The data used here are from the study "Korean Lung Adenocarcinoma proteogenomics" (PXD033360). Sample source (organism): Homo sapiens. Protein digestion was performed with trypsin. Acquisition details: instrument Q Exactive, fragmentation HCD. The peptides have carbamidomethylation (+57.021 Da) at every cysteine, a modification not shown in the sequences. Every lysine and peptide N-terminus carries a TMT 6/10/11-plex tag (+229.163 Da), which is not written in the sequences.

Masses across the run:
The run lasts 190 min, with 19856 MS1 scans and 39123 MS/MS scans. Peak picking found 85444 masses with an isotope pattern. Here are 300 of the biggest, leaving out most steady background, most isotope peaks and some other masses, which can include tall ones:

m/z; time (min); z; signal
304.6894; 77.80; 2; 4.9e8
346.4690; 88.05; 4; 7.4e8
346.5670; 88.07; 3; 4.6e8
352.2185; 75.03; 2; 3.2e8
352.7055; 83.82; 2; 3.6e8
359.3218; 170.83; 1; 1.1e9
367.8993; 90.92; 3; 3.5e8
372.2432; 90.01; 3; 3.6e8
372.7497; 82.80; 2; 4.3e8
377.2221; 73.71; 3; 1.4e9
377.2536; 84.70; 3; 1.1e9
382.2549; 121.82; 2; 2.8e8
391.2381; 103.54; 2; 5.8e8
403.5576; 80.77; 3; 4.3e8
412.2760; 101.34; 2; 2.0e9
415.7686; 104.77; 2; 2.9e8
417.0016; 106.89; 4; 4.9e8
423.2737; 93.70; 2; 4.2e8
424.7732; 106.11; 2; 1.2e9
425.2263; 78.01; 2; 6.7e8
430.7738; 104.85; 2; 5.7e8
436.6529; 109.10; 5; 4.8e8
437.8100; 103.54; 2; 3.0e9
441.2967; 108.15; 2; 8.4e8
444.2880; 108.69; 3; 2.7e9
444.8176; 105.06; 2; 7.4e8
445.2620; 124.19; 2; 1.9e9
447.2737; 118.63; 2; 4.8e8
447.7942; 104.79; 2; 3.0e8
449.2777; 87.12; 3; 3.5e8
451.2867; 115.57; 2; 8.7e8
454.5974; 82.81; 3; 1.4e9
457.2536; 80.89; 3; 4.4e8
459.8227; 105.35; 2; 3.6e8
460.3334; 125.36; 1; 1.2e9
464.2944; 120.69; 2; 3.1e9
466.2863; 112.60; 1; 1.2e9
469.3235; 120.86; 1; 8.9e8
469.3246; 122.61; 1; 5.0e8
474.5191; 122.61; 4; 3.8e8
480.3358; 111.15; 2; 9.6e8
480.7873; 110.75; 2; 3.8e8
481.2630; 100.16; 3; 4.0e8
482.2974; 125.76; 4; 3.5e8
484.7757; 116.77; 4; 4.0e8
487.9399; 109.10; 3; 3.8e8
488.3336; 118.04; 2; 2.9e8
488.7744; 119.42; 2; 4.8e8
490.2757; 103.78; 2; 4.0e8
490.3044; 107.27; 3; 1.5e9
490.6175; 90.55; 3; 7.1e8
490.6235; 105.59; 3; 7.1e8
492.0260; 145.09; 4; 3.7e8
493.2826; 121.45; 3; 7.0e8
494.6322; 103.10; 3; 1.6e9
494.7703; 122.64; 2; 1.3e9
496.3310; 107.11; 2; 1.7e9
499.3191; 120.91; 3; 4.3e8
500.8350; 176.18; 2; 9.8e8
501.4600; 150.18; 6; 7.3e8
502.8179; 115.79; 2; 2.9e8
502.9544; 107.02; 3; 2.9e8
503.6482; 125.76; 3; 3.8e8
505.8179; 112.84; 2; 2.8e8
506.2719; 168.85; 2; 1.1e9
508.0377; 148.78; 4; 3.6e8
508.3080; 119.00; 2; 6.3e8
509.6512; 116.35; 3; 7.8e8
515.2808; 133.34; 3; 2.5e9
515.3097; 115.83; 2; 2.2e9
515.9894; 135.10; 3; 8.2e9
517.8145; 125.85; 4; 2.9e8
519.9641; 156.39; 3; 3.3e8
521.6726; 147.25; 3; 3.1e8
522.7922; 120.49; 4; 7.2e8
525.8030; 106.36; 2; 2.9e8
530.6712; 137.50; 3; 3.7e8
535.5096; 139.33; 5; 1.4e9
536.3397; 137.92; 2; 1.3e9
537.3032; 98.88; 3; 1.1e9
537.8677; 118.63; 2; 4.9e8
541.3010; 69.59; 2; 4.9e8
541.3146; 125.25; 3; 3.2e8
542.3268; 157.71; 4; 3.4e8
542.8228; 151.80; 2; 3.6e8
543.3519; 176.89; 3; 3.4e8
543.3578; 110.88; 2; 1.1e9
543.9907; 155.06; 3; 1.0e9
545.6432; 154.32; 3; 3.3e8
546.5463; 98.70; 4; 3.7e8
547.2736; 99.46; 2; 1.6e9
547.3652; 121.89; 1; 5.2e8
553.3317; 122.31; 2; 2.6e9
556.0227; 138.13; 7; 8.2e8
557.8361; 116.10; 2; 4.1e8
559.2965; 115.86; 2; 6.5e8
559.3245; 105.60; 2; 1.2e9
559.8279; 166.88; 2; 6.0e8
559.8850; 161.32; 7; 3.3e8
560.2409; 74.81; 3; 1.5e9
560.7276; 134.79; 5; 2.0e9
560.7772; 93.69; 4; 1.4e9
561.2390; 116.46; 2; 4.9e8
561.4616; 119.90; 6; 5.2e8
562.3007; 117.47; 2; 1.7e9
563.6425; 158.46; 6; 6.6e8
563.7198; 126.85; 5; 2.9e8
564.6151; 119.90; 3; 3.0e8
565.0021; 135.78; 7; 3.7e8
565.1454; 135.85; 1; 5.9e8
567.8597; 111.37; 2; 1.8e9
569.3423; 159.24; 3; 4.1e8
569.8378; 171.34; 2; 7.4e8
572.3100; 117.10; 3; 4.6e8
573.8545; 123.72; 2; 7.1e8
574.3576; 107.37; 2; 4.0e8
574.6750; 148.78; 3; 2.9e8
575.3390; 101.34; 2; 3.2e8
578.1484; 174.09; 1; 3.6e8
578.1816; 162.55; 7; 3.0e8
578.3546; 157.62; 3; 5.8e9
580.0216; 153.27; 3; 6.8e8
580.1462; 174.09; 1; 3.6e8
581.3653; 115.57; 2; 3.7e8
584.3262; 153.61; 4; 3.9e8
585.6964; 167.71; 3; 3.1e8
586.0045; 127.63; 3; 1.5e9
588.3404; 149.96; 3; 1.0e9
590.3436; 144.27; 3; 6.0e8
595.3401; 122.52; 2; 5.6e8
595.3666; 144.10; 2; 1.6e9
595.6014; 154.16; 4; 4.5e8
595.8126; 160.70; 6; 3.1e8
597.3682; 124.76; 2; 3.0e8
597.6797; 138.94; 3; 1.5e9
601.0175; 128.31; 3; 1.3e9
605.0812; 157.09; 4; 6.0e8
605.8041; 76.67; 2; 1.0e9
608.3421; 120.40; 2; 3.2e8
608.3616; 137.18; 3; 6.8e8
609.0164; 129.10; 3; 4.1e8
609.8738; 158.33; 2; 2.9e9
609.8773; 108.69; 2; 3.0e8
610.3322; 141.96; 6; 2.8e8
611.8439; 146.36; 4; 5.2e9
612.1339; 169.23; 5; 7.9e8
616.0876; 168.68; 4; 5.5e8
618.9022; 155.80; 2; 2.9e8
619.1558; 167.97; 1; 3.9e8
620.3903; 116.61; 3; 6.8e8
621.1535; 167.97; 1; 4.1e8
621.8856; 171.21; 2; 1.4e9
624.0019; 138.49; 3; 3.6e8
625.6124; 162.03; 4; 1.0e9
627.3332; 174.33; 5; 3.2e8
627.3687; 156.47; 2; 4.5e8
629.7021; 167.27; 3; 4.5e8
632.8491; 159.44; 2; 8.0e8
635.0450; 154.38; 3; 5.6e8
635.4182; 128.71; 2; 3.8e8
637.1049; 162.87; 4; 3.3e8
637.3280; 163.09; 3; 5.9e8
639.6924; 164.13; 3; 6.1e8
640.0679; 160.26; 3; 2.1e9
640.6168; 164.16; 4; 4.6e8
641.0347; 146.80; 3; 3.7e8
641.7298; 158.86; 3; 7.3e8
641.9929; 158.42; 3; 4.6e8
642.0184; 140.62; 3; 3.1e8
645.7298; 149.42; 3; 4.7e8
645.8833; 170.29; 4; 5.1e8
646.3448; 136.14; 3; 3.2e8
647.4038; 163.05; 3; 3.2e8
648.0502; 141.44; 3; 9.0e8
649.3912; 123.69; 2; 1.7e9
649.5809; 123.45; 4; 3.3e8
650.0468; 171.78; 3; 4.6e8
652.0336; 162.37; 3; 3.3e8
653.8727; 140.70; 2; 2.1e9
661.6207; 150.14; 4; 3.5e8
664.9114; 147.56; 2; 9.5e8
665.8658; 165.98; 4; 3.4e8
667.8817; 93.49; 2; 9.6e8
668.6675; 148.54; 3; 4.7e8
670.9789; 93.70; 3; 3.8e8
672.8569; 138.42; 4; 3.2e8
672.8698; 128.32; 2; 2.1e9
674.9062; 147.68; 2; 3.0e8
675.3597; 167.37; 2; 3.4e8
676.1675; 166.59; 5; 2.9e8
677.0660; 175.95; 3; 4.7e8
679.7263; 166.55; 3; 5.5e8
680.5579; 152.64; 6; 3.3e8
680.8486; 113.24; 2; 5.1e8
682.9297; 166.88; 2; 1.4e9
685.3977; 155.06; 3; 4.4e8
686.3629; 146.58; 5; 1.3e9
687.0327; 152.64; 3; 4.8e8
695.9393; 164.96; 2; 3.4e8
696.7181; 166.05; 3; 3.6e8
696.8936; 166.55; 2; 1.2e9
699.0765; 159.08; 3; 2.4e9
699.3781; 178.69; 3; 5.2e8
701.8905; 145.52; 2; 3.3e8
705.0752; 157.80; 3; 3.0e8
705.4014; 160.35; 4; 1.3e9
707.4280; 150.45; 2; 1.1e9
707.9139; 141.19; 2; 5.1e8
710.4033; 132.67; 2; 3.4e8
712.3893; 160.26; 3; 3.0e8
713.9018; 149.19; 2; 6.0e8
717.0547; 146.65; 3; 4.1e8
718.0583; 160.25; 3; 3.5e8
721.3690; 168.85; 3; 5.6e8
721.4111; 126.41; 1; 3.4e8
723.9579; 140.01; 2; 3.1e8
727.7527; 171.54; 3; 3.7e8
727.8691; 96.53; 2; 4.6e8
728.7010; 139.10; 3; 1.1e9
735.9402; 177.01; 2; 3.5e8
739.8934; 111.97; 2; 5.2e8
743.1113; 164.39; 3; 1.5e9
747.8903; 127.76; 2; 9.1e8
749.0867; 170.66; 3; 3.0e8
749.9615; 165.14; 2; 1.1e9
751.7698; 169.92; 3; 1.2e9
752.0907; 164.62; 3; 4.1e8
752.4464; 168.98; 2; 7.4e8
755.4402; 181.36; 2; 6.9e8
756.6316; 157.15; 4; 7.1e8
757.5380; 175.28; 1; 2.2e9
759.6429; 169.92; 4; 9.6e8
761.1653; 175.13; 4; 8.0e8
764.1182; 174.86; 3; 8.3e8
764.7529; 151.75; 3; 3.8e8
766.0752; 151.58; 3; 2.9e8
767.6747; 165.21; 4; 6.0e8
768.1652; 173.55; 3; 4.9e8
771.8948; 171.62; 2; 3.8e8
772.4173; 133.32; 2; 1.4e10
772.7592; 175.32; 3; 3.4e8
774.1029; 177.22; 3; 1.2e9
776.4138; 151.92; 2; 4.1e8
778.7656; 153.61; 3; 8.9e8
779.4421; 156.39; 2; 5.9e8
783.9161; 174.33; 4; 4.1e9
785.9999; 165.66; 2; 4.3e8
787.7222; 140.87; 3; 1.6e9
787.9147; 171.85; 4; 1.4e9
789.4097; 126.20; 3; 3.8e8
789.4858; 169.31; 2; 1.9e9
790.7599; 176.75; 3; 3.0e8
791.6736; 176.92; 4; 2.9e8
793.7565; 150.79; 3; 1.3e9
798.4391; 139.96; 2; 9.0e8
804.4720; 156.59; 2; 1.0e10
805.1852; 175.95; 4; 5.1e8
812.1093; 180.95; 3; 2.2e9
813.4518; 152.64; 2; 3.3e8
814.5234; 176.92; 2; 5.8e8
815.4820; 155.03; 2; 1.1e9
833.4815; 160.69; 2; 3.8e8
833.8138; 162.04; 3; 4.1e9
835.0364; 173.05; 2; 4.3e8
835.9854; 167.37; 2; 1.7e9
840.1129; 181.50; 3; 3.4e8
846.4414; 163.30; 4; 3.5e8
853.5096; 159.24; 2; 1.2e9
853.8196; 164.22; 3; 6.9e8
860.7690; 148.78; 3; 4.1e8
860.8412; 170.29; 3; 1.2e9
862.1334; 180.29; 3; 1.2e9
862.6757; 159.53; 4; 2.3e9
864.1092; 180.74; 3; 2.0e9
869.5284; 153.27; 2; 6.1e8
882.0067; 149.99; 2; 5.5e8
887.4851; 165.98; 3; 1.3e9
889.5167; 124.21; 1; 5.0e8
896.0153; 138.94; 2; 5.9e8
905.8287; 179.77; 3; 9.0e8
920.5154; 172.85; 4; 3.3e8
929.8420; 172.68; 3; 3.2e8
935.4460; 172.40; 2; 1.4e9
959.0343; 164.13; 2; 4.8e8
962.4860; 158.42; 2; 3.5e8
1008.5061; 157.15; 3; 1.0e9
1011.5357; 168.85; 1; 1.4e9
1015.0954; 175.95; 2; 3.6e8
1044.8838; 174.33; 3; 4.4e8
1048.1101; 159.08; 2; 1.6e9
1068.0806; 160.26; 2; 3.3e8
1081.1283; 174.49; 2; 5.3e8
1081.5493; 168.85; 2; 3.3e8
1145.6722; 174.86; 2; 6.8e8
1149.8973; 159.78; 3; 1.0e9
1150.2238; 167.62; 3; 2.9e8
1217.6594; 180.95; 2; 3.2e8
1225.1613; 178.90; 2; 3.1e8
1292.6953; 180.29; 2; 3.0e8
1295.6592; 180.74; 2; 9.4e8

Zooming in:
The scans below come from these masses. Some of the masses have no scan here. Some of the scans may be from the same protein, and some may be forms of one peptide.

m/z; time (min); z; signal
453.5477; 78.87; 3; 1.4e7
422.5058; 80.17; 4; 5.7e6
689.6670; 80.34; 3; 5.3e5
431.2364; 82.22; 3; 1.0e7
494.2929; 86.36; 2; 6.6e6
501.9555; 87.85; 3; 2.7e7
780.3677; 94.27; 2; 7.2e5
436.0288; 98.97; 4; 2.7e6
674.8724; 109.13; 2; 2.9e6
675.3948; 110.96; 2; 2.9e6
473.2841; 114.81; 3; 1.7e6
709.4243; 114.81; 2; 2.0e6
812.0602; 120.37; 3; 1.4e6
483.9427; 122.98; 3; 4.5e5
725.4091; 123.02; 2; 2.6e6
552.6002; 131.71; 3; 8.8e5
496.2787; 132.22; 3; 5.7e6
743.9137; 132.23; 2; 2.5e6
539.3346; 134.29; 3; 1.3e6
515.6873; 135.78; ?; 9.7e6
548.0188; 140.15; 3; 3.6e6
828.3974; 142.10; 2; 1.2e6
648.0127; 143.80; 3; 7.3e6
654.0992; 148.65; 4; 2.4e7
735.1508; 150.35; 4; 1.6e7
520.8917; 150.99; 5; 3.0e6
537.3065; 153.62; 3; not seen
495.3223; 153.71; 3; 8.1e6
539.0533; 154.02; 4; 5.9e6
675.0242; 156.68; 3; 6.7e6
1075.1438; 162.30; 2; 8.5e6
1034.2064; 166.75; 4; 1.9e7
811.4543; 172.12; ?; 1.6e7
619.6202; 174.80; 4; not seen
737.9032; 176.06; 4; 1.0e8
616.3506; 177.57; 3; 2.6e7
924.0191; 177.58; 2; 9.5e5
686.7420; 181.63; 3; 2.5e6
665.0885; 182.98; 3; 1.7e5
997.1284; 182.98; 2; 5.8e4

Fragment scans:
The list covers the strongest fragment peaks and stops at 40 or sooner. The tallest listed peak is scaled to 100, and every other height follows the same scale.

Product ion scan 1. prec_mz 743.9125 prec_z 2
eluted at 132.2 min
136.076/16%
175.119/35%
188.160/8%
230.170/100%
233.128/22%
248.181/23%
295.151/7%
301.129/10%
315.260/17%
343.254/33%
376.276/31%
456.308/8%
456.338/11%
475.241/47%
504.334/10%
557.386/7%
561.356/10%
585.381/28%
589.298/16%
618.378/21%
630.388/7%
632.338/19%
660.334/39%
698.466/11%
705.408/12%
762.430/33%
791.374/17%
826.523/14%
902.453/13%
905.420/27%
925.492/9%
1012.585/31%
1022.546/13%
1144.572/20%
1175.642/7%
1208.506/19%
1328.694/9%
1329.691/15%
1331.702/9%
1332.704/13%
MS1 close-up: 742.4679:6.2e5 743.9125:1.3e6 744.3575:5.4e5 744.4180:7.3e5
Explained peaks: 230.170 (tag ion), 475.241 (y3), 175.119 (y1), 343.254 (b1), 1012.585 (b7), 585.381 (b3), 1144.572 (y9), 315.260 (a1), 136.076 (Y immonium), 826.523 (b5), 902.453 (y7), 698.466 (b4), 456.338 (b2), 1175.642 (b8), 295.151 (y2-NH3), 557.386 (a3)
Assignment: LLEIQADYHR [firm]
Protein: Bargin (BARGIN, Q6ZT62) (or a close relative)
Probably mixed in: MGGGGAMNMGDPYGSGGQK (3+, m/z 744.02): 376.276 (y1), 504.334 (y2), 561.356 (y3), 589.298 (b5), 618.378 (y4), 660.334 (b6), 705.408 (y5), 762.430 (y6), 791.374 (b7), 905.420 (b8), 925.492 (y7), 1022.546 (y8), 1208.506 (b11)

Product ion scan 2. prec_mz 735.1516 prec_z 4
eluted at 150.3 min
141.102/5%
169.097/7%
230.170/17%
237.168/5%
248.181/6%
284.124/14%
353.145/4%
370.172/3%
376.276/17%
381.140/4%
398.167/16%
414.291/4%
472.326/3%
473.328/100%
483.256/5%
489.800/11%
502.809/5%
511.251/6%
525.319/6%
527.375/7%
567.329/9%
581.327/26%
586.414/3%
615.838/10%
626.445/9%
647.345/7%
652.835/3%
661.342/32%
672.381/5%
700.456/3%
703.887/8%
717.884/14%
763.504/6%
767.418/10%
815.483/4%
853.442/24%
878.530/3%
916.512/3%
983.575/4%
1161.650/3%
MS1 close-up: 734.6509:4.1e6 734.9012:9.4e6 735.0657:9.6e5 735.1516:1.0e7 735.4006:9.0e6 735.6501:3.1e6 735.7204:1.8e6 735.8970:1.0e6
Explained peaks: 473.328 (y2), 376.276 (y1), 230.170 (tag ion), 398.167 (internal-PADN), 284.124 (internal-PAD), 626.445 (b4), 527.375 (b3), 511.251 (internal-PADNI), 763.504 (b5), 237.168 (y2²⁺), 983.575 (y7), 414.291 (b2), 815.483 (y5), 878.530 (b6), 700.456 (y4), 1161.650 (b9-CH4SO), 586.414 (y3)
Assignment: LALVHDM(+15.99)AECIVGDIAPADNIPK at M+1 [good]
Protein: 5'-deoxynucleotidase HDDC2 (HDDC2, Q7Z4H3)

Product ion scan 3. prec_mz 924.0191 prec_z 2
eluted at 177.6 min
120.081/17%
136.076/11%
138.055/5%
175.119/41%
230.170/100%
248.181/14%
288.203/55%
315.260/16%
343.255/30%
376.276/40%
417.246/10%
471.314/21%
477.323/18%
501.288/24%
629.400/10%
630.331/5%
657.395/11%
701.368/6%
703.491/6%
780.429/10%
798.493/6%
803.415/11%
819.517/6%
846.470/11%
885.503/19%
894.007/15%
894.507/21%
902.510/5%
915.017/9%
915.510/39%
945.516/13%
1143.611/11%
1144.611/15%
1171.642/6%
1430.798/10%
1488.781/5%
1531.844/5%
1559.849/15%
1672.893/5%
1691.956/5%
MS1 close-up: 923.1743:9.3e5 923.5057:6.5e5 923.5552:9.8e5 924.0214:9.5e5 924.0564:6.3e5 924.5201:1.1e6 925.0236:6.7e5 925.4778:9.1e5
Explained peaks: 230.170 (tag ion), 288.203 (y2), 175.119 (y1), 915.510 (parent-NH3²⁺), 343.255 (b1), 471.314 (b2), 885.503 (b5), 120.081 (F immonium), 315.260 (a1), 1559.849 (b10), 945.516 (y7-NH3), 657.395 (b3), 1430.798 (b9), 629.400 (a3), 417.246 (y3), 780.429 (b10²⁺), 915.017 (parent-H2O²⁺), 1171.642 (b7-NH3), 1531.844 (a10)
Assignment: IQWIDRFIEELR [firm]
Protein: Ubiquitin carboxyl-terminal hydrolase 9X (USP9X, Q93008)
Probably mixed in: GVDEATIIDILTK (2+, m/z 923.55): 376.276 (y1), 477.323 (y2), 501.288 (b3), 630.331 (b4), 701.368 (b5), 703.491 (y4), 1143.611 (b9)

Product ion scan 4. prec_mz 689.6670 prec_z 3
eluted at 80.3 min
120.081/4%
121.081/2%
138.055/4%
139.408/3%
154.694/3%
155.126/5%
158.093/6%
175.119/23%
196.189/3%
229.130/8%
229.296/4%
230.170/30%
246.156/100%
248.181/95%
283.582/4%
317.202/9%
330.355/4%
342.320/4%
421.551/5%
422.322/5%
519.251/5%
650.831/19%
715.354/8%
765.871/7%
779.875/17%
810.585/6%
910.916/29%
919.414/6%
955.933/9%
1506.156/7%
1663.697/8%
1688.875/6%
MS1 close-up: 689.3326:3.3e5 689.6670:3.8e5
Explained peaks: none
Assignment: no confident match

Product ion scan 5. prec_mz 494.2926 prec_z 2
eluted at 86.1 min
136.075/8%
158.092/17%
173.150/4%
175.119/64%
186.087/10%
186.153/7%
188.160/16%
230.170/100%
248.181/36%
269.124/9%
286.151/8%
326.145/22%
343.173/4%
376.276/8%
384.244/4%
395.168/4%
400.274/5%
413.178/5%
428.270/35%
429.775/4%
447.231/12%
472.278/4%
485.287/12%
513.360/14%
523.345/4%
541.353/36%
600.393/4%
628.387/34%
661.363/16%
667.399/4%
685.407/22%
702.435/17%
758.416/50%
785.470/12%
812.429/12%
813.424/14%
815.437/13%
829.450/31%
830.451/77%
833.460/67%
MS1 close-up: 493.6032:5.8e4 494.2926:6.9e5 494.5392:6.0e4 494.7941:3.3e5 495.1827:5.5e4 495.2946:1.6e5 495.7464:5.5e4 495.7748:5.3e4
Explained peaks: 230.170 (tag ion), 175.119 (y1), 541.353 (b3), 428.270 (b2), 628.387 (b4), 685.407 (b5), 158.092 (y1-NH3), 661.363 (y6), 513.360 (a3), 485.287 (parent-H2O²⁺), 447.231 (y4), 286.151 (y2-NH3), 400.274 (a2), 600.393 (a4), 667.399 (b5-H2O), 343.173 (y3-NH3), 523.345 (b3-H2O)
Assignment: PTLSGQR [firm]
Protein: eIF5-mimic protein 2 (BZW1, Q7L1Q6)

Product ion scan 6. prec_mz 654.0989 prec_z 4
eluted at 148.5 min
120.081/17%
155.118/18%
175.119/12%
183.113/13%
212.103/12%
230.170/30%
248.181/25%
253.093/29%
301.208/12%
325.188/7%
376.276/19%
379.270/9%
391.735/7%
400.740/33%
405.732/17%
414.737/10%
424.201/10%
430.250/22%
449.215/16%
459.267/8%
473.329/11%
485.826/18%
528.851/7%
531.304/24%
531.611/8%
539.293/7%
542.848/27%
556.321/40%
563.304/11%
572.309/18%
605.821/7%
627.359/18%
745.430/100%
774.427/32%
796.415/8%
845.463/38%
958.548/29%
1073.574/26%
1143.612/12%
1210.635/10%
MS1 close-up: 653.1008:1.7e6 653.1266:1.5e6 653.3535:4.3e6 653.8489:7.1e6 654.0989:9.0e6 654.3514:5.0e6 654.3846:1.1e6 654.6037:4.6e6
Explained peaks: 556.321 (y5), 845.463 (y8), 774.427 (y7), 230.170 (tag ion), 958.548 (y9), 1073.574 (y10), 531.304 (b3), 430.250 (b2), 627.359 (y6), 120.081 (F immonium), 449.215 (internal-DPVH), 1143.612 (b9-CH4SO), 175.119 (y1), 301.208 (b1), 1210.635 (y11), 459.267 (y4), 605.821 (y11²⁺), 539.293 (y5-NH3), 325.188 (internal-PNL)
Assignment: AETLM(+15.99)TVTDPVHDIAFAPNLGR [good]
Protein: Nucleoporin SEH1 (SEH1L, Q96EE3)

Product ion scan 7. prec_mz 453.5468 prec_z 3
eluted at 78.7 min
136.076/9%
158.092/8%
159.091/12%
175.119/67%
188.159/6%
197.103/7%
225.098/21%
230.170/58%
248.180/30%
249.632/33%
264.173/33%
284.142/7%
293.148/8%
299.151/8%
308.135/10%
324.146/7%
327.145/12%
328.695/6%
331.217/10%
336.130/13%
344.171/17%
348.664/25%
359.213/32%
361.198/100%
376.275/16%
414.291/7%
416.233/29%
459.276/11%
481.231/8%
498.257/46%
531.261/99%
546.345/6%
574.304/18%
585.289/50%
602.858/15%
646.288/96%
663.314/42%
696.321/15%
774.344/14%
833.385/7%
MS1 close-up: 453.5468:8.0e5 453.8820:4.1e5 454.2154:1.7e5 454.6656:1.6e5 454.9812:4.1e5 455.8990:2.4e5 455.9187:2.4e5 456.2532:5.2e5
Explained peaks: 361.198 (y2), 531.261 (b3), 646.288 (b4), 175.119 (y1), 230.170 (tag ion), 585.289 (y4), 498.257 (y3), 249.632 (y3²⁺), 359.213 (b1), 416.233 (b2), 348.664 (y5-NH3²⁺), 225.098 (internal-SH), 344.171 (y2-NH3), 696.321 (y5-NH3), 774.344 (b5), 159.091 (W immonium), 331.217 (a1), 481.231 (y3-NH3), 293.148 (y4²⁺), 158.092 (y1-NH3), 324.146 (internal-HW), 197.103 (internal-SH-CO), 284.142 (y4-H2O²⁺)
Assignment: EGDDQSHWR [firm]
Protein: Carbonic anhydrase 9 (CA9, Q16790)

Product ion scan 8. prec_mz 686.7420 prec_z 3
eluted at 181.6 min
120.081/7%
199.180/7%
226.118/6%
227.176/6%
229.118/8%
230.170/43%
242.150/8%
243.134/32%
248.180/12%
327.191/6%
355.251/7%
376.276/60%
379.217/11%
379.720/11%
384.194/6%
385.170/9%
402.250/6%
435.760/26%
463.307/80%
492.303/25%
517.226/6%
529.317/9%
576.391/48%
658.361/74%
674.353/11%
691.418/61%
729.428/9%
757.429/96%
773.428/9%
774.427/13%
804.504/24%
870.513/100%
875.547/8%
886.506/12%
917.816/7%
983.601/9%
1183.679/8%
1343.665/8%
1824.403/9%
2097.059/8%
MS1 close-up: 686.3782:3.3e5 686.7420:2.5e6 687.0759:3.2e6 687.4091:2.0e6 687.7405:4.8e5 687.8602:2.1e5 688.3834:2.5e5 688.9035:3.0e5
Explained peaks: 870.513 (b6), 757.429 (b5), 463.307 (y2), 658.361 (b4), 691.418 (y4), 376.276 (y1), 576.391 (y3), 230.170 (tag ion), 243.134 (internal-EL), 804.504 (y5), 983.601 (b7), 529.317 (b3), 875.547 (y6), 229.118 (internal-EV), 1183.679 (b9), 199.180 (internal-LL-CO), 227.176 (internal-LL)
Assignment: GELEVLLEAAIDLSK [firm]
Protein: Ubiquitin carboxyl-terminal hydrolase 9X (USP9X, Q93008)

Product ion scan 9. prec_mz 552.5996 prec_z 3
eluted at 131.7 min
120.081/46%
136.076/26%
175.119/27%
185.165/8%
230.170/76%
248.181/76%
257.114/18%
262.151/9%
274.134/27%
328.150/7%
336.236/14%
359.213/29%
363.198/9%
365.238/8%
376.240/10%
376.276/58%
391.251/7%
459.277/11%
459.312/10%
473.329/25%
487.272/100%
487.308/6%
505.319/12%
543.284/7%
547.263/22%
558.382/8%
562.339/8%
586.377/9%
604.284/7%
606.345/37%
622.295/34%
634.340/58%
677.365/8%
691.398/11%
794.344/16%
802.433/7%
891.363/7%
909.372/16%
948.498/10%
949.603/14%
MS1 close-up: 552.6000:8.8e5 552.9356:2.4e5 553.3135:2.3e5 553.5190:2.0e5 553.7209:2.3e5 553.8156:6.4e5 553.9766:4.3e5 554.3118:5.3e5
Explained peaks: 487.272 (b2), 230.170 (tag ion), 634.340 (b3), 120.081 (F immonium), 606.345 (a3), 622.295 (y5), 359.213 (b1), 274.134 (y4-H2O²⁺), 175.119 (y1), 547.263 (y4-H2O), 794.344 (y7), 909.372 (y8), 459.277 (a2), 363.198 (y3), 262.151 (y2), 891.363 (y8-H2O), 604.284 (y5-H2O)
Assignment: EQFLDGDGW(+15.99)TSR [fair]
Protein: Calreticulin (CALR, P27797), if the peptide is right

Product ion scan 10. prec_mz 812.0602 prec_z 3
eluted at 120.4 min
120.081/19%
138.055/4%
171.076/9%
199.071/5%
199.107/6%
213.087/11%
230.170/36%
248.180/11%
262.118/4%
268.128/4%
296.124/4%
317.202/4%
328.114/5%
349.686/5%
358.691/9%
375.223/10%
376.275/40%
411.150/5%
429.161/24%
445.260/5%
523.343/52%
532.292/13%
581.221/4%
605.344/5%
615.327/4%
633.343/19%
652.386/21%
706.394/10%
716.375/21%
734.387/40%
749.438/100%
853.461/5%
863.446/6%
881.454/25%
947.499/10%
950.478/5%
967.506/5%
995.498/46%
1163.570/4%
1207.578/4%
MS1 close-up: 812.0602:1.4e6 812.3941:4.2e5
Explained peaks: 749.438 (y4), 523.343 (y2), 995.498 (b7), 376.275 (y1), 734.387 (b5), 230.170 (tag ion), 881.454 (b6), 652.386 (y3), 716.375 (b5-H2O), 120.081 (F immonium), 633.343 (b4), 532.292 (b3), 213.087 (internal-PD), 706.394 (a5), 947.499 (y6-H2O), 375.223 (y4²⁺), 863.446 (b6-H2O), 605.344 (a4), 445.260 (b2), 967.506 (a7), 328.114 (internal-PDD), 853.461 (a6), 1163.570 (y8-CH4SO), 262.118 (internal-FN), 615.327 (b4-H2O), 317.202 (b1), 1207.578 (b9)
Assignment: SQSTTFNPDDM(+15.99)SEPEFK [good]
Protein: Liprin-beta-1 (PPFIBP1, Q86W92)

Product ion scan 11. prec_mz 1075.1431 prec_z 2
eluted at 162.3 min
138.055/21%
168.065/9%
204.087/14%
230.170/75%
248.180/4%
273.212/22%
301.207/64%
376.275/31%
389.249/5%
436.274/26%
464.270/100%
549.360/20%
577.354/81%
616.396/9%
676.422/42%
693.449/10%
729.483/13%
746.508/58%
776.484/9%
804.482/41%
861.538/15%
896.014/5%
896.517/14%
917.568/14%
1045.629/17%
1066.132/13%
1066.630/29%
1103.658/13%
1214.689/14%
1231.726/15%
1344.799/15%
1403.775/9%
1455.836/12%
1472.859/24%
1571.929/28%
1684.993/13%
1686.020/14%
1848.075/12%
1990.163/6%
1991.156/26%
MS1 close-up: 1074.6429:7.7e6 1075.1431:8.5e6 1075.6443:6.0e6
Explained peaks: 464.270 (b2), 577.354 (b3), 230.170 (tag ion), 301.207 (b1), 746.508 (y4), 676.422 (b4), 804.482 (b5), 376.275 (y1), 1066.630 (parent-NH3²⁺ iso1), 1571.929 (y11), 436.274 (a2), 1472.859 (y10), 273.212 (a1), 549.360 (a3), 1045.629 (b7), 1344.799 (y9), 1231.726 (y8), 861.538 (y5), 917.568 (b6), 1214.689 (y8-NH3), 729.483 (y4-NH3), 1066.132 (parent-NH3²⁺), 1103.658 (y7), 1455.836 (y10-NH3), 1848.075 (y13), 616.396 (y3-NH3), 776.484 (a5)
Assignment: AYIVQLQIEDLTRK at M+1 [firm]
Protein: Isoform 4 of Splicing factor 1 (SF1, Q15637-4) (or a close relative)

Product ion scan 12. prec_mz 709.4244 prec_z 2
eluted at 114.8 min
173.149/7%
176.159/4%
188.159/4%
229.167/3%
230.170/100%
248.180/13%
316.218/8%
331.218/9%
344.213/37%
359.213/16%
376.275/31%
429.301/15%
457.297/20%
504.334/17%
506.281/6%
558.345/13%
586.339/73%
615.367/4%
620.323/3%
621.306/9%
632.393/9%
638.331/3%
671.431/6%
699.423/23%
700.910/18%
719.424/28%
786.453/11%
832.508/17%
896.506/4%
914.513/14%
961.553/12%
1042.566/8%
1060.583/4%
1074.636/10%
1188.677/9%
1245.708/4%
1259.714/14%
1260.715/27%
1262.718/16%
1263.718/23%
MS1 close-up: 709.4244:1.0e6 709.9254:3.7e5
Explained peaks: 230.170 (tag ion), 586.339 (b3), 344.213 (b1), 376.275 (y1), 719.424 (y4), 699.423 (b4), 457.297 (b2), 700.910 (parent-NH3²⁺), 504.334 (y2), 832.508 (y5), 429.301 (a2), 914.513 (b6), 558.345 (a3), 961.553 (y6), 786.453 (b5), 1074.636 (y7), 632.393 (y3), 316.218 (a1), 1042.566 (b7), 671.431 (a4), 896.506 (b6-H2O), 615.367 (y3-NH3)
Assignment: NLEISQQK [firm]
Protein: 3'-5' RNA helicase YTHDC2 (YTHDC2, Q9H6S0)

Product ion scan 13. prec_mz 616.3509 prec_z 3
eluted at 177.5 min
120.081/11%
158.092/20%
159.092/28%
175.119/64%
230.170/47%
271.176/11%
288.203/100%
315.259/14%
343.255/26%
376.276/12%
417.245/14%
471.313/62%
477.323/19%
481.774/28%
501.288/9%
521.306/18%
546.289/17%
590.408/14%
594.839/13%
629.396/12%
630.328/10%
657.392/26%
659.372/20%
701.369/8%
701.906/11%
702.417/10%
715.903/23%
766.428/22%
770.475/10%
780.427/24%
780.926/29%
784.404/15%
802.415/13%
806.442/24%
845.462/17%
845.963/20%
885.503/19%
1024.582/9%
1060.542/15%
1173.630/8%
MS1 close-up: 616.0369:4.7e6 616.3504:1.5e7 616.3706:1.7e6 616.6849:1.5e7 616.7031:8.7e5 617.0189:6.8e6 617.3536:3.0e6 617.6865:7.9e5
The same neutral mass as scan 3, at another charge and at about the same time. Recurring here: scan 3's b1, b2, b3, b5, b10²⁺, y1, y2 and y3.
Explained peaks: 288.203 (y2), 175.119 (y1), 471.313 (b2), 230.170 (tag ion), 780.926 (b10²⁺ iso1), 159.092 (W immonium), 481.774 (y7²⁺), 343.255 (b1), 657.392 (b3), 806.442 (y6), 780.427 (b10²⁺), 715.903 (b9²⁺), 158.092 (y1-NH3), 659.372 (y5), 885.503 (b5), 521.306 (b6²⁺), 546.289 (y4), 1060.542 (y8-NH3), 315.259 (a1), 417.245 (y3), 594.839 (b7²⁺), 629.396 (a3), 271.176 (y2-NH3), 120.081 (F immonium), 770.475 (b4), 1024.582 (b6-NH3), 1173.630 (y9-NH3)
Assignment: IQWIDRFIEELR [firm]
Protein: Ubiquitin carboxyl-terminal hydrolase 9X (USP9X, Q93008)
Probably mixed in: GVDEATIIDILTK (3+, m/z 616.04): 376.276 (y1), 477.323 (y2), 501.288 (b3), 590.408 (y3), 630.328 (b4), 701.369 (b5), 802.415 (b6)

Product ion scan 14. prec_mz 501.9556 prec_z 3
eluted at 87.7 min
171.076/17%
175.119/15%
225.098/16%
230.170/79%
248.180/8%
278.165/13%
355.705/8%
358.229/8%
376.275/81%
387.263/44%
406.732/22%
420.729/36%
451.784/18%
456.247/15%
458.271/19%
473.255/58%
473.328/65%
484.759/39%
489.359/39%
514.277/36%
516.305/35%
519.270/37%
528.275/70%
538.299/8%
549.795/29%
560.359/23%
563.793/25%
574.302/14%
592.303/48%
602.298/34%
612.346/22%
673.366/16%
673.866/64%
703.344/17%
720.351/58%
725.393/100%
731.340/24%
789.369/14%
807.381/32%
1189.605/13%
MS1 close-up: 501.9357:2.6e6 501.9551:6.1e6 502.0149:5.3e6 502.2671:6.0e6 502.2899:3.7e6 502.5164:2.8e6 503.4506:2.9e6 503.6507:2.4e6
Explained peaks: 376.275 (y1), 230.170 (tag ion), 473.255 (b2), 387.263 (y4²⁺), 489.359 (y2), 516.305 (y6²⁺), 602.298 (b3), 731.340 (b4), 451.784 (y5²⁺), 703.344 (a4), 574.302 (a3), 358.229 (b1)
Assignment: QDEEQRLK [firm]
Protein: Calreticulin (CALR, P27797)

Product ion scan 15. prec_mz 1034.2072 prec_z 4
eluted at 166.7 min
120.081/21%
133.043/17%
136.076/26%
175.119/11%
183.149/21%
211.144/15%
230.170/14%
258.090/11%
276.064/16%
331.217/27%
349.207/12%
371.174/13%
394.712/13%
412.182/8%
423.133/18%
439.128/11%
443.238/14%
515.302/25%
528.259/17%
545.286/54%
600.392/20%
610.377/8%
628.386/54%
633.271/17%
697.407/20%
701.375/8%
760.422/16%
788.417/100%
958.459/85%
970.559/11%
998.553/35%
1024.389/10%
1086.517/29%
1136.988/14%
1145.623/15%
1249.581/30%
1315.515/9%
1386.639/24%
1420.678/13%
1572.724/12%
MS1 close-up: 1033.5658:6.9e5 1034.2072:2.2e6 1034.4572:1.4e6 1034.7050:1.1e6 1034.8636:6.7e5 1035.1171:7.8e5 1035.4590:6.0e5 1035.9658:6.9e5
Explained peaks: none
Assignment: no reliable match

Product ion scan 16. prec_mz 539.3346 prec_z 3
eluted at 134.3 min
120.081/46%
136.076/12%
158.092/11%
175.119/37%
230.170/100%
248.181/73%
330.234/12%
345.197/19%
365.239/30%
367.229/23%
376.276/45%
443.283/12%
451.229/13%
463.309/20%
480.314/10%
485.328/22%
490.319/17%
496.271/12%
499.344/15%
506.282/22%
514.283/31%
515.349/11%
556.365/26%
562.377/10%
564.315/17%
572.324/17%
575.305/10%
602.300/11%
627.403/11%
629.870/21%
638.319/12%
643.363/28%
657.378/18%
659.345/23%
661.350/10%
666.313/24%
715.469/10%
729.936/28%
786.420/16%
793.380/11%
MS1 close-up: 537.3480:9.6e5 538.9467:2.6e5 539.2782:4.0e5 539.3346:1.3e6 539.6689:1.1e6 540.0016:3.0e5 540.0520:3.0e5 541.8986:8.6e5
Explained peaks: 230.170 (tag ion), 376.276 (y1), 643.363 (b4), 345.197 (b1), 572.324 (b3), 515.349 (y2-NH3), 627.403 (y10-H2O²⁺), 715.469 (y4-NH3)
Assignment: DINAVAASLRK [good]
Protein: eIF5-mimic protein 2 (BZW1, Q7L1Q6)

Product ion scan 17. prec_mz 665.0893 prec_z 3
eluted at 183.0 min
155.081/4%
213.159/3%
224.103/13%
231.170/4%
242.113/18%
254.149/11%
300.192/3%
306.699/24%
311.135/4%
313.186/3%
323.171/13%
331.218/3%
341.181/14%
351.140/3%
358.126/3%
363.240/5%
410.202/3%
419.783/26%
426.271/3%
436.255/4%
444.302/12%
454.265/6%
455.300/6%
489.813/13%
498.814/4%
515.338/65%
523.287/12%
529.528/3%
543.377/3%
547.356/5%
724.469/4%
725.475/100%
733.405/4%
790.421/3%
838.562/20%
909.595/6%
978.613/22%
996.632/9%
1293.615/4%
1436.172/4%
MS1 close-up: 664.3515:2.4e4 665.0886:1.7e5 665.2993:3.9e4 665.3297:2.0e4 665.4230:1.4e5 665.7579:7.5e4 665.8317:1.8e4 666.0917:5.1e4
Explained peaks: 725.475 (b5), 515.338 (b3), 978.613 (b8-H2O), 838.562 (b6), 242.113 (internal-SPG), 341.181 (internal-PGSV), 224.103 (internal-SPG-H2O), 444.302 (b2), 996.632 (b8), 454.265 (internal-PGSVL), 909.595 (b7), 231.170 (y2), 155.081 (internal-PG), 213.159 (y2-H2O), 331.218 (b1), 300.192 (internal-SVL)
Assignment: TLAPLLASLLSPGSVLVL [good]
Protein: Sepiapterin reductase (SPR, P35270)

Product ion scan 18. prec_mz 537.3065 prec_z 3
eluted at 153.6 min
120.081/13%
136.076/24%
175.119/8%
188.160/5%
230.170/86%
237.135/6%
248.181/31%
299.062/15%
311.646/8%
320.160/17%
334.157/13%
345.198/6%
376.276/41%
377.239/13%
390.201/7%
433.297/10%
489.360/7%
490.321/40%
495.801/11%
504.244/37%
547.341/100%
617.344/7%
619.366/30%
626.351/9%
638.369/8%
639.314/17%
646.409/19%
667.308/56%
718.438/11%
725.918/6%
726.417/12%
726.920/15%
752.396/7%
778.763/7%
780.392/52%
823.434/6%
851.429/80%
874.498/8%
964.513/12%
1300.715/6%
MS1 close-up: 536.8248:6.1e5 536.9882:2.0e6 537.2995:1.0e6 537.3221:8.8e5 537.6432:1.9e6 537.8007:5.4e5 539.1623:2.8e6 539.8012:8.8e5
Explained peaks: 547.341 (y4), 230.170 (tag ion), 851.429 (b5), 667.308 (b3), 780.392 (b4), 376.276 (y1), 490.321 (y3), 504.244 (b2), 136.076 (Y immonium), 646.409 (y5), 639.314 (a3), 964.513 (b6), 433.297 (y2), 390.201 (b1), 752.396 (a4), 823.434 (a5)
Assignment: CNYLALVGGGK [good]
Protein: WD repeat domain phosphoinositide-interacting protein 3 (WDR45B, Q5MNZ6)

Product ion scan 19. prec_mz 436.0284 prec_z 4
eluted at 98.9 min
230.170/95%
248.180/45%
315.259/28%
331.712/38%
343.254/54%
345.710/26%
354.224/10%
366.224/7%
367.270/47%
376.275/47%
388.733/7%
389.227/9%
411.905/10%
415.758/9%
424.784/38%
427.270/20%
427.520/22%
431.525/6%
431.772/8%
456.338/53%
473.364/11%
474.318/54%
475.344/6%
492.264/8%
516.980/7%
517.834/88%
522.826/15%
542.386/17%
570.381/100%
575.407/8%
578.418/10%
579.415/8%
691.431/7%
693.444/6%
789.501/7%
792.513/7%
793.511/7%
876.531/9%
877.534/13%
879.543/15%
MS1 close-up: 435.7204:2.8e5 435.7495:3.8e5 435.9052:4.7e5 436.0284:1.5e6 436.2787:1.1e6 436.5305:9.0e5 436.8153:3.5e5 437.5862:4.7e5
Explained peaks: 570.381 (b3), 230.170 (tag ion), 517.834 (y5²⁺), 343.254 (b1), 474.318 (y4²⁺), 456.338 (b2), 367.270 (y2²⁺), 376.275 (y1), 424.784 (y3²⁺), 315.259 (a1), 345.710 (b4-NH3²⁺), 542.386 (a3), 354.224 (b4²⁺), 389.227 (b5-NH3²⁺), 431.772 (parent-NH3⁴⁺), 388.733 (b5-H2O²⁺), 431.525 (parent-H2O⁴⁺)
Assignment: IINHSVDKK [tentative]; ILNHSVDKK [tentative]
The I/L forms fit the peaks equally well.
Protein: Chromodomain-helicase-DNA-binding protein 4 (CHD4, Q14839) (or a close relative)

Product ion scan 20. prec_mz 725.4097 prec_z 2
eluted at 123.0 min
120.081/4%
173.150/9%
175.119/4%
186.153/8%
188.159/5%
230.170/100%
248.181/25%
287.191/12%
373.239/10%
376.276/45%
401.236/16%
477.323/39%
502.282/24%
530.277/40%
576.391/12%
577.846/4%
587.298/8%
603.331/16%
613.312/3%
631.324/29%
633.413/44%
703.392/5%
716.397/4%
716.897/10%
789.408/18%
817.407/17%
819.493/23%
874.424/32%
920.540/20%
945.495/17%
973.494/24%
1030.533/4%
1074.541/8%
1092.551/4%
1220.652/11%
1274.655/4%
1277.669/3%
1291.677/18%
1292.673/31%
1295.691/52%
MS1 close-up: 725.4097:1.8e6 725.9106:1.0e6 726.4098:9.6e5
Explained peaks: 230.170 (tag ion), 376.276 (y1), 633.413 (y4), 530.277 (b3), 477.323 (y2), 874.424 (b6), 631.324 (b4), 973.494 (b7), 502.282 (a3), 819.493 (y5), 920.540 (y6), 789.408 (a5), 817.407 (b5), 945.495 (a7), 603.331 (a4), 401.236 (b2), 287.191 (b1), 576.391 (y3), 716.897 (parent-NH3²⁺), 373.239 (a2), 1074.541 (b8), 716.397 (parent-H2O²⁺), 613.312 (b4-H2O)
Assignment: GNETWGVTK [firm]
Protein: Calreticulin (CALR, P27797)

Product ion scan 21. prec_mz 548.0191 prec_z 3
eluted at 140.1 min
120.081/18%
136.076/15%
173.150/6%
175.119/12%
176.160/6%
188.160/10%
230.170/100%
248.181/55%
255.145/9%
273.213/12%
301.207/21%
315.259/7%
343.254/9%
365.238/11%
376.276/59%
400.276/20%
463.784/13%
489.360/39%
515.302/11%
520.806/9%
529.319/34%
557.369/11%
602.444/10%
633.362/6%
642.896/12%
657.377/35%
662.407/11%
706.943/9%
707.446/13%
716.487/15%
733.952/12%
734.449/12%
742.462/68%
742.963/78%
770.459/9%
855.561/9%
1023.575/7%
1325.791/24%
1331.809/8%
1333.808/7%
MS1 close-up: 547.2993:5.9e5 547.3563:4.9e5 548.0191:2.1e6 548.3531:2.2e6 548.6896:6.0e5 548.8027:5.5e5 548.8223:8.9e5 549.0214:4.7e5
Explained peaks: 230.170 (tag ion), 742.462 (a5), 376.276 (y1), 489.360 (y2), 657.377 (b4), 529.319 (b3), 301.207 (b1), 400.276 (b2), 716.487 (y4), 463.784 (b6²⁺), 273.213 (a1), 557.369 (y7²⁺), 602.444 (y3), 770.459 (b5), 855.561 (y5-NH3), 520.806 (b7²⁺), 1023.575 (b7-NH3)
Assignment: AVEQIRNILK [firm]
Protein: Isoform 4 of Splicing factor 1 (SF1, Q15637-4) (or a close relative)

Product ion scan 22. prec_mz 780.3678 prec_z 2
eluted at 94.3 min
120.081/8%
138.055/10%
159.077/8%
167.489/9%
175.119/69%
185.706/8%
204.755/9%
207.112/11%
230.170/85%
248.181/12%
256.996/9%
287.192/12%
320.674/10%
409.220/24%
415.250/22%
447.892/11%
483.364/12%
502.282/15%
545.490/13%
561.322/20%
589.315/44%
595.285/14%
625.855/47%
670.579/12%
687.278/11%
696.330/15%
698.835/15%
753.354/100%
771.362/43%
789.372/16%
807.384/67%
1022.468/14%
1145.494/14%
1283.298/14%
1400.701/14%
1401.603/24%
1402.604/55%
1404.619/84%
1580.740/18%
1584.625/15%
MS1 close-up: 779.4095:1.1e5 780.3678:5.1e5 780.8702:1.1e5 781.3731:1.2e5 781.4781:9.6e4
Explained peaks: 753.354 (y7), 230.170 (tag ion), 175.119 (y1), 807.384 (b5), 589.315 (b4), 771.362 (parent-H2O²⁺), 409.220 (y3), 415.250 (b2), 561.322 (a4), 789.372 (b5-H2O), 502.282 (b3), 696.330 (y6), 595.285 (y5), 1145.494 (y10), 1022.468 (b8), 287.192 (b1), 120.081 (F immonium), 159.077 (internal-GT)
Assignment: GQSSW(+31.99)GTGESFR [good]
Protein: Lamin-B2 (LMNB2, Q03252)

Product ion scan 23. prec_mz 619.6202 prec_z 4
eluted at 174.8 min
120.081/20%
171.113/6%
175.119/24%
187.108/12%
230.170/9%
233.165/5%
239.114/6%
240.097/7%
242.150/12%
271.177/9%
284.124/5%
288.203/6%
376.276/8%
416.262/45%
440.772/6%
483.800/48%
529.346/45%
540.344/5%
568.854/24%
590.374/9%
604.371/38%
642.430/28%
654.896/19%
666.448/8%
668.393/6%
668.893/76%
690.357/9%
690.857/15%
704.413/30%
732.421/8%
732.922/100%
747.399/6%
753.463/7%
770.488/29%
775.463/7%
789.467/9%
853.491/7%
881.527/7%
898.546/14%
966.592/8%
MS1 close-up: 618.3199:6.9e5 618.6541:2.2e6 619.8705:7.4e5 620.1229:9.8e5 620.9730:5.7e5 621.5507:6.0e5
Explained peaks: 732.922 (b13²⁺), 668.893 (b11²⁺), 483.800 (b7²⁺), 529.346 (y5), 416.262 (y4), 604.371 (b10²⁺), 704.413 (b12²⁺), 770.488 (y7), 642.430 (y6), 568.854 (b9²⁺), 175.119 (y1), 898.546 (y8), 242.150 (internal-LQ), 230.170 (tag ion), 789.467 (b14²⁺), 271.177 (y2-NH3), 966.592 (b7), 666.448 (b4-NH3), 753.463 (y7-NH3), 881.527 (y8-NH3), 853.491 (b15²⁺), 171.113 (internal-LG), 288.203 (y2), 540.344 (b8²⁺), 284.124 (internal-PAD)
Assignment: VVRVPADLGAEAGLQQLLGALR [firm]
Protein: Sepiapterin reductase (SPR, P35270)

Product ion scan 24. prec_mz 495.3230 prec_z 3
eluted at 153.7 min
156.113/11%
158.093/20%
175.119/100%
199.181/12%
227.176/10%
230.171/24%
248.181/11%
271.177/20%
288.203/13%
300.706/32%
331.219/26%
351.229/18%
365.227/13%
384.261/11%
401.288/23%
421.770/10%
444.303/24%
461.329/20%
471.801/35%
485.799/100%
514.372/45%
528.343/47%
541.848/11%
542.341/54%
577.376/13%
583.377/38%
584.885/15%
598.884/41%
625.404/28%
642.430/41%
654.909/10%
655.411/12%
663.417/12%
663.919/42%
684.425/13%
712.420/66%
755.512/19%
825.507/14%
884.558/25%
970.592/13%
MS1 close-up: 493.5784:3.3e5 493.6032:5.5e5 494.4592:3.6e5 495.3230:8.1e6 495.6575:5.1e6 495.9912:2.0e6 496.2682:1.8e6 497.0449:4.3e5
Explained peaks: 485.799 (b6²⁺), 175.119 (y1), 712.420 (b4-NH3), 542.341 (b7²⁺), 514.372 (y4), 642.430 (y5), 598.884 (b8²⁺), 583.377 (b3-NH3), 300.706 (b3²⁺), 625.404 (y5-NH3), 331.219 (b1), 884.558 (y7), 230.171 (tag ion), 444.303 (b2), 401.288 (y3), 271.177 (y2-NH3), 158.093 (y1-NH3), 755.512 (y6), 825.507 (b5-NH3), 970.592 (b6), 288.203 (y2), 577.376 (y9²⁺), 365.227 (b4²⁺), 199.181 (internal-IL-CO), 384.261 (y3-NH3), 227.176 (internal-IL), 421.770 (b5²⁺)
Assignment: TLREIQILLR [firm]
Protein: Mitogen-activated protein kinase 3 (MAPK3, P27361)

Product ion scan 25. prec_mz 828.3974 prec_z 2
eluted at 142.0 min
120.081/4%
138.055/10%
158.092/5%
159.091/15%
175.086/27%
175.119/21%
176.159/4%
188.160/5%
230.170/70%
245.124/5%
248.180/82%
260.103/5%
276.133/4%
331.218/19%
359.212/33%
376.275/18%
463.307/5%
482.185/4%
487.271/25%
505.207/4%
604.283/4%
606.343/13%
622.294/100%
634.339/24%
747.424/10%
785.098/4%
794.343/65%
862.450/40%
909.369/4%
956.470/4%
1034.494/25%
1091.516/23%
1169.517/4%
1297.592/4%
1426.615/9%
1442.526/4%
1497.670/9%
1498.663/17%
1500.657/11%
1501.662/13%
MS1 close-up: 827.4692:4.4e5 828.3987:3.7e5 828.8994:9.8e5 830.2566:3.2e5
Explained peaks: 622.294 (y5), 230.170 (tag ion), 794.343 (y7), 862.450 (b5), 359.212 (b1), 1034.494 (b7), 487.271 (b2), 634.339 (b3), 1091.516 (b8), 175.119 (y1), 331.218 (a1), 159.091 (W immonium), 606.343 (a3), 747.424 (b4), 158.092 (y1-NH3), 260.103 (internal-GW(+15.99)), 245.124 (y2-NH3), 909.369 (y8), 120.081 (F immonium), 1169.517 (y10), 604.283 (y5-H2O), 276.133 (internal-QF)
Assignment: EQFLDGDGW(+15.99)TSR [fair]
Protein: Calreticulin (CALR, P27797), if the peptide is right

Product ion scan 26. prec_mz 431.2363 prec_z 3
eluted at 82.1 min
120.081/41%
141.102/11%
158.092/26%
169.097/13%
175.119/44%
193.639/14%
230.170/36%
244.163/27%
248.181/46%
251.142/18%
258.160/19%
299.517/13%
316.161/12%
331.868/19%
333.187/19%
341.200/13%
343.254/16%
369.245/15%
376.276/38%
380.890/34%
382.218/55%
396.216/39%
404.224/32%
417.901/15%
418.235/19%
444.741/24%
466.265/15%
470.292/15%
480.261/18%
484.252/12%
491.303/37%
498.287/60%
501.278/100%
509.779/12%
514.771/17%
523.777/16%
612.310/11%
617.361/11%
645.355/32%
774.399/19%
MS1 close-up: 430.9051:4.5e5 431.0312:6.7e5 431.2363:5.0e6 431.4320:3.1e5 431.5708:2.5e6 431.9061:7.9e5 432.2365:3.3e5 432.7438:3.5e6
Explained peaks: 501.278 (y5), 498.287 (b2-NH3), 175.119 (y1), 120.081 (F immonium), 396.216 (b4²⁺), 230.170 (tag ion), 404.224 (y4), 645.355 (b3-NH3), 158.092 (y1-NH3), 444.741 (b5²⁺), 258.160 (b2²⁺), 774.399 (b4-NH3), 333.187 (y3), 480.261 (b6²⁺), 251.142 (y5²⁺), 514.771 (b7-H2O²⁺), 523.777 (b7²⁺), 193.639 (b1²⁺), 169.097 (internal-PA), 484.252 (y5-NH3), 316.161 (y3-NH3), 141.102 (internal-PA-CO), 612.310 (y6-H2O)
Assignment: REFEPASAR [firm]
Protein: Ubiquitin carboxyl-terminal hydrolase 39 (USP39, Q53GS9)

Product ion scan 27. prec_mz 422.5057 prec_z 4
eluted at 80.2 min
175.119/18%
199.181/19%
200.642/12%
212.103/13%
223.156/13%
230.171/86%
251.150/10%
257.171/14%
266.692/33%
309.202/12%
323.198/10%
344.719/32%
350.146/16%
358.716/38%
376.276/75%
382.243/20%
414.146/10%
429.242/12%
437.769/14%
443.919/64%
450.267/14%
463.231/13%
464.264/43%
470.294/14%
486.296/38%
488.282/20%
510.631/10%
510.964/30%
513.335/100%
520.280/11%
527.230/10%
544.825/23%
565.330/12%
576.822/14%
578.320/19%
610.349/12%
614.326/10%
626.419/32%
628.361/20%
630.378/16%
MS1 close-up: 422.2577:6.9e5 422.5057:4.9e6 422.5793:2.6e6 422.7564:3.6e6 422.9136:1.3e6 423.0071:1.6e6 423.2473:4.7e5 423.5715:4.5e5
Explained peaks: 230.171 (tag ion), 376.276 (y1), 464.264 (b7²⁺), 358.716 (b5²⁺), 486.296 (y6²⁺), 266.692 (y2²⁺), 628.361 (b4-NH3), 578.320 (b9²⁺), 630.378 (y3-NH3), 470.294 (b2-NH3), 437.769 (y5²⁺), 565.330 (y8²⁺), 323.198 (b4²⁺)
Assignment: RTASAPNLDRK [firm]
Protein: a variant or close relative of Liprin-beta-1 (PPFIBP1, Q86W92)

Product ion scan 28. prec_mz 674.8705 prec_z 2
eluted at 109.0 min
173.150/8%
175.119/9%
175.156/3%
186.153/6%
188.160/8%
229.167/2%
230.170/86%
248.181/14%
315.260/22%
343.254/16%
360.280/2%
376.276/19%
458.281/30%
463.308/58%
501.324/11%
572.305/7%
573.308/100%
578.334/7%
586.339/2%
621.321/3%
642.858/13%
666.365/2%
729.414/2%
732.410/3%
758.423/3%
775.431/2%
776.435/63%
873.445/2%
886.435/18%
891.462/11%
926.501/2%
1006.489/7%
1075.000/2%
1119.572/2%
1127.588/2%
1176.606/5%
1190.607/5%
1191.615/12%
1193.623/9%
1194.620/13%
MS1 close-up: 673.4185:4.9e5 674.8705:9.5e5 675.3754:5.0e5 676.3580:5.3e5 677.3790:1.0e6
Explained peaks: 573.308 (b3), 230.170 (tag ion), 776.435 (y5), 463.308 (y2), 458.281 (b2), 315.260 (a1), 376.276 (y1), 886.435 (b6), 343.254 (b1), 891.462 (y6), 578.334 (y3), 1006.489 (y7), 758.423 (y5-H2O), 873.445 (y6-H2O)
Assignment: IDDPTDSK [firm]
Protein: Calreticulin (CALR, P27797)

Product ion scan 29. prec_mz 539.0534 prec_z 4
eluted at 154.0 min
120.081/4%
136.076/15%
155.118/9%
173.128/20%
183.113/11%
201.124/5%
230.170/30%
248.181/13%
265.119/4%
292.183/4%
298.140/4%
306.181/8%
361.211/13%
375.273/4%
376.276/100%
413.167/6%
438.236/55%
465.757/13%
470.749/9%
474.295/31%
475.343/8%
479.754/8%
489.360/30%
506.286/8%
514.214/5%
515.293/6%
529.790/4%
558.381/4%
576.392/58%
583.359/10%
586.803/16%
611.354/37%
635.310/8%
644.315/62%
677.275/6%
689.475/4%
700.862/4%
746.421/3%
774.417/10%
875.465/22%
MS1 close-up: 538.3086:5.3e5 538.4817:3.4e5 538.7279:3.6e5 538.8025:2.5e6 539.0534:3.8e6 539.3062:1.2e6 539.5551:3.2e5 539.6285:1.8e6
Explained peaks: 376.276 (y1), 576.392 (y3), 611.354 (b3), 474.295 (b2), 489.360 (y2), 230.170 (tag ion), 173.128 (internal-TV-CO), 136.076 (Y immonium), 361.211 (b1), 183.113 (internal-TV-H2O), 774.417 (b4), 583.359 (a3), 306.181 (b3²⁺), 201.124 (internal-TV), 558.381 (y3-H2O), 689.475 (y4), 746.421 (a4)
Assignment: MLHYM(+15.99)TVDDLLSLK [good]
Protein: Liprin-beta-1 (PPFIBP1, Q86W92)

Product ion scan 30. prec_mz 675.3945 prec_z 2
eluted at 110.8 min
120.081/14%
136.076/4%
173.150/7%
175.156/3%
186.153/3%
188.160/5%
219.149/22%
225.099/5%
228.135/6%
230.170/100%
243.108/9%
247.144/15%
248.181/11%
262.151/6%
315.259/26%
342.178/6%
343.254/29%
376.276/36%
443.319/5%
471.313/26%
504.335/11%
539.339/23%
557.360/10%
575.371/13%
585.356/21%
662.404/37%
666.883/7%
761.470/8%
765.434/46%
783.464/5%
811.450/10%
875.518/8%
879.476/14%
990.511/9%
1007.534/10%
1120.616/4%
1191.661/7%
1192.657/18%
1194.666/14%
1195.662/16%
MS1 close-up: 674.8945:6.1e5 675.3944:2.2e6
Explained peaks: 230.170 (tag ion), 765.434 (y4), 376.276 (y1), 343.254 (b1), 471.313 (b2), 315.259 (a1), 539.339 (y2), 585.356 (b3), 879.476 (y5), 811.450 (b5), 557.360 (a3), 1007.534 (y6), 990.511 (y6-NH3), 243.108 (internal-QN), 666.883 (parent-NH3²⁺), 443.319 (a2), 136.076 (Y immonium)
Assignment: IQNPEYK [firm]
Protein: Calreticulin (CALR, P27797)

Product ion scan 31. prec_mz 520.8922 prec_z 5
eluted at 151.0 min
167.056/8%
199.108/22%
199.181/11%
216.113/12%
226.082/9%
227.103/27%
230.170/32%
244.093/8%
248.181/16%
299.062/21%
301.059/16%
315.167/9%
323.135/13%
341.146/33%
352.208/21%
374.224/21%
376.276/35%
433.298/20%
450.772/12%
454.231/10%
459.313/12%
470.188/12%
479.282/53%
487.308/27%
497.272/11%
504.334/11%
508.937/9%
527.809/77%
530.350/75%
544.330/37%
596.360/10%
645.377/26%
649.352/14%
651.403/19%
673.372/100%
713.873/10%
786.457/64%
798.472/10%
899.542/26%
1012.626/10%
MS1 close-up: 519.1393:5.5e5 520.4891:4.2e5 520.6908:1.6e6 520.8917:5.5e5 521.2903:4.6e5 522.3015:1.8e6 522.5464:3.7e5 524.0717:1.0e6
Explained peaks: 673.372 (b5), 530.350 (y3), 786.457 (b6), 544.330 (b4), 376.276 (y1), 341.146 (internal-PEN), 230.170 (tag ion), 487.308 (b3), 227.103 (internal-PE), 899.542 (b7), 645.377 (a5), 199.108 (internal-PE-CO), 374.224 (b2), 433.298 (y2), 323.135 (internal-PEN-H2O), 470.188 (internal-PENE), 459.313 (a3), 1012.626 (b8), 454.231 (internal-LPEN), 226.082 (internal-EN-H2O), 244.093 (internal-EN)
Assignment: SGLGELILPENEP(+15.99)GSSIMPGK at M+1 [tentative]; SGLGELILPENEPGSSIM(+15.99)PGK at M+1 [speculative]
Too few site-determining ions to place the modification firmly.
Protein: Fumarate hydratase, mitochondrial (FH, P07954)

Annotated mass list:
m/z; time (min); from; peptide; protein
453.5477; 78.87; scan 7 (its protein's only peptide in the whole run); EGDDQSHWR; CA9 (rests on one peptide)
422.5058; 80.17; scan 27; RTASAPNLDRK; a variant or close relative of PPFIBP1
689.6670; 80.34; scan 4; unlabelled; -
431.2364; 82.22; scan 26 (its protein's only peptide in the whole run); REFEPASAR; USP39 (rests on one peptide)
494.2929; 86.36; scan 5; PTLSGQR; BZW1
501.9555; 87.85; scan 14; QDEEQRLK; CALR
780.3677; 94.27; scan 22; GQSSW(+31.99)GTGESFR; LMNB2
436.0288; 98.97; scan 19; IINHSVDKK (I or L uncertain); CHD4 (or a close relative)
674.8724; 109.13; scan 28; IDDPTDSK; CALR
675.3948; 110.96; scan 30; IQNPEYK; CALR
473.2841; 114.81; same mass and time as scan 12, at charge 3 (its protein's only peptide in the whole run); NLEISQQK; YTHDC2 (rests on one peptide)
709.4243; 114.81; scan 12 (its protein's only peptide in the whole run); NLEISQQK; YTHDC2 (rests on one peptide)
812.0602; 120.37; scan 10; SQSTTFNPDDM(+15.99)SEPEFK; PPFIBP1
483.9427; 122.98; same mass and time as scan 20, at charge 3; GNETWGVTK; CALR
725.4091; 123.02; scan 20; GNETWGVTK; CALR
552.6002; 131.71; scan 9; EQFLDGDGW(+15.99)TSR (uncertain); CALR, if the peptide is right
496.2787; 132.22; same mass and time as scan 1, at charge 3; LLEIQADYHR; BARGIN (or a close relative)
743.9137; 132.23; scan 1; LLEIQADYHR; BARGIN (or a close relative)
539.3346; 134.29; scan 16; DINAVAASLRK; BZW1
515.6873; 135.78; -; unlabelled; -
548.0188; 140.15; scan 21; AVEQIRNILK; SF1 (or a close relative)
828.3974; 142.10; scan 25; EQFLDGDGW(+15.99)TSR (uncertain); CALR, if the peptide is right
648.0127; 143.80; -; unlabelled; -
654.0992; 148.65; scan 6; AETLM(+15.99)TVTDPVHDIAFAPNLGR; SEH1L
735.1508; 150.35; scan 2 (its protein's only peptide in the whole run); LALVHDM(+15.99)AECIVGDIAPADNIPK at M+1; HDDC2 (rests on one peptide)
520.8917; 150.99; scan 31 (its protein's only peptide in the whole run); SGLGELILPENEP(+15.99)GSSIMPGK at M+1 (site uncertain); FH (rests on one peptide)
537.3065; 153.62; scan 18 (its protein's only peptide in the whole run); CNYLALVGGGK; WDR45B (rests on one peptide)
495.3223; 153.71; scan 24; TLREIQILLR; MAPK3
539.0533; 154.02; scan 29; MLHYM(+15.99)TVDDLLSLK; PPFIBP1
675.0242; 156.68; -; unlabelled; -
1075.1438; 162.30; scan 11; AYIVQLQIEDLTRK at M+1; SF1 (or a close relative)
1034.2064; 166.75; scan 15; unlabelled; -
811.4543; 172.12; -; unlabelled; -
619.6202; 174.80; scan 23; VVRVPADLGAEAGLQQLLGALR; SPR
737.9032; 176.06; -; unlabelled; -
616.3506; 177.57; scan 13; IQWIDRFIEELR; USP9X
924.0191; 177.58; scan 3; IQWIDRFIEELR; USP9X
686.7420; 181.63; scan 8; GELEVLLEAAIDLSK; USP9X
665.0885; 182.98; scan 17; TLAPLLASLLSPGSVLVL; SPR
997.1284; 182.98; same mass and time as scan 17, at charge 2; TLAPLLASLLSPGSVLVL; SPR

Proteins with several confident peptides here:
- Scans 3, 8 and 13: 2 peptides of Ubiquitin carboxyl-terminal hydrolase 9X (USP9X, Q93008). These scans cover residues 92-106 and 549-560 of its 2554 residues.
- Scans 5 and 16: 2 peptides of eIF5-mimic protein 2 (BZW1, Q7L1Q6). These scans cover residues 9-15 and 198-208 of its 419 residues.
- Scans 10, 27 and 29: 3 peptides of Liprin-beta-1 (PPFIBP1, Q86W92) or of its close relatives.
- Scans 11 and 21: 2 peptides of Isoform 4 of Splicing factor 1 (SF1, Q15637-4). These scans cover residues 51-64 and 218-227 of its 548 residues. Each could also come from a close relative.
- Scans 14, 20, 28 and 30: 4 peptides of Calreticulin (CALR, P27797). These scans cover residues 225-232, 266-272, 343-351 and 361-368 of its 417 residues. Scans 9 and 25 may belong here too.
- Scans 17 and 23: 2 peptides of Sepiapterin reductase (SPR, P35270). These scans cover residues 22-39 and 63-84 of its 261 residues.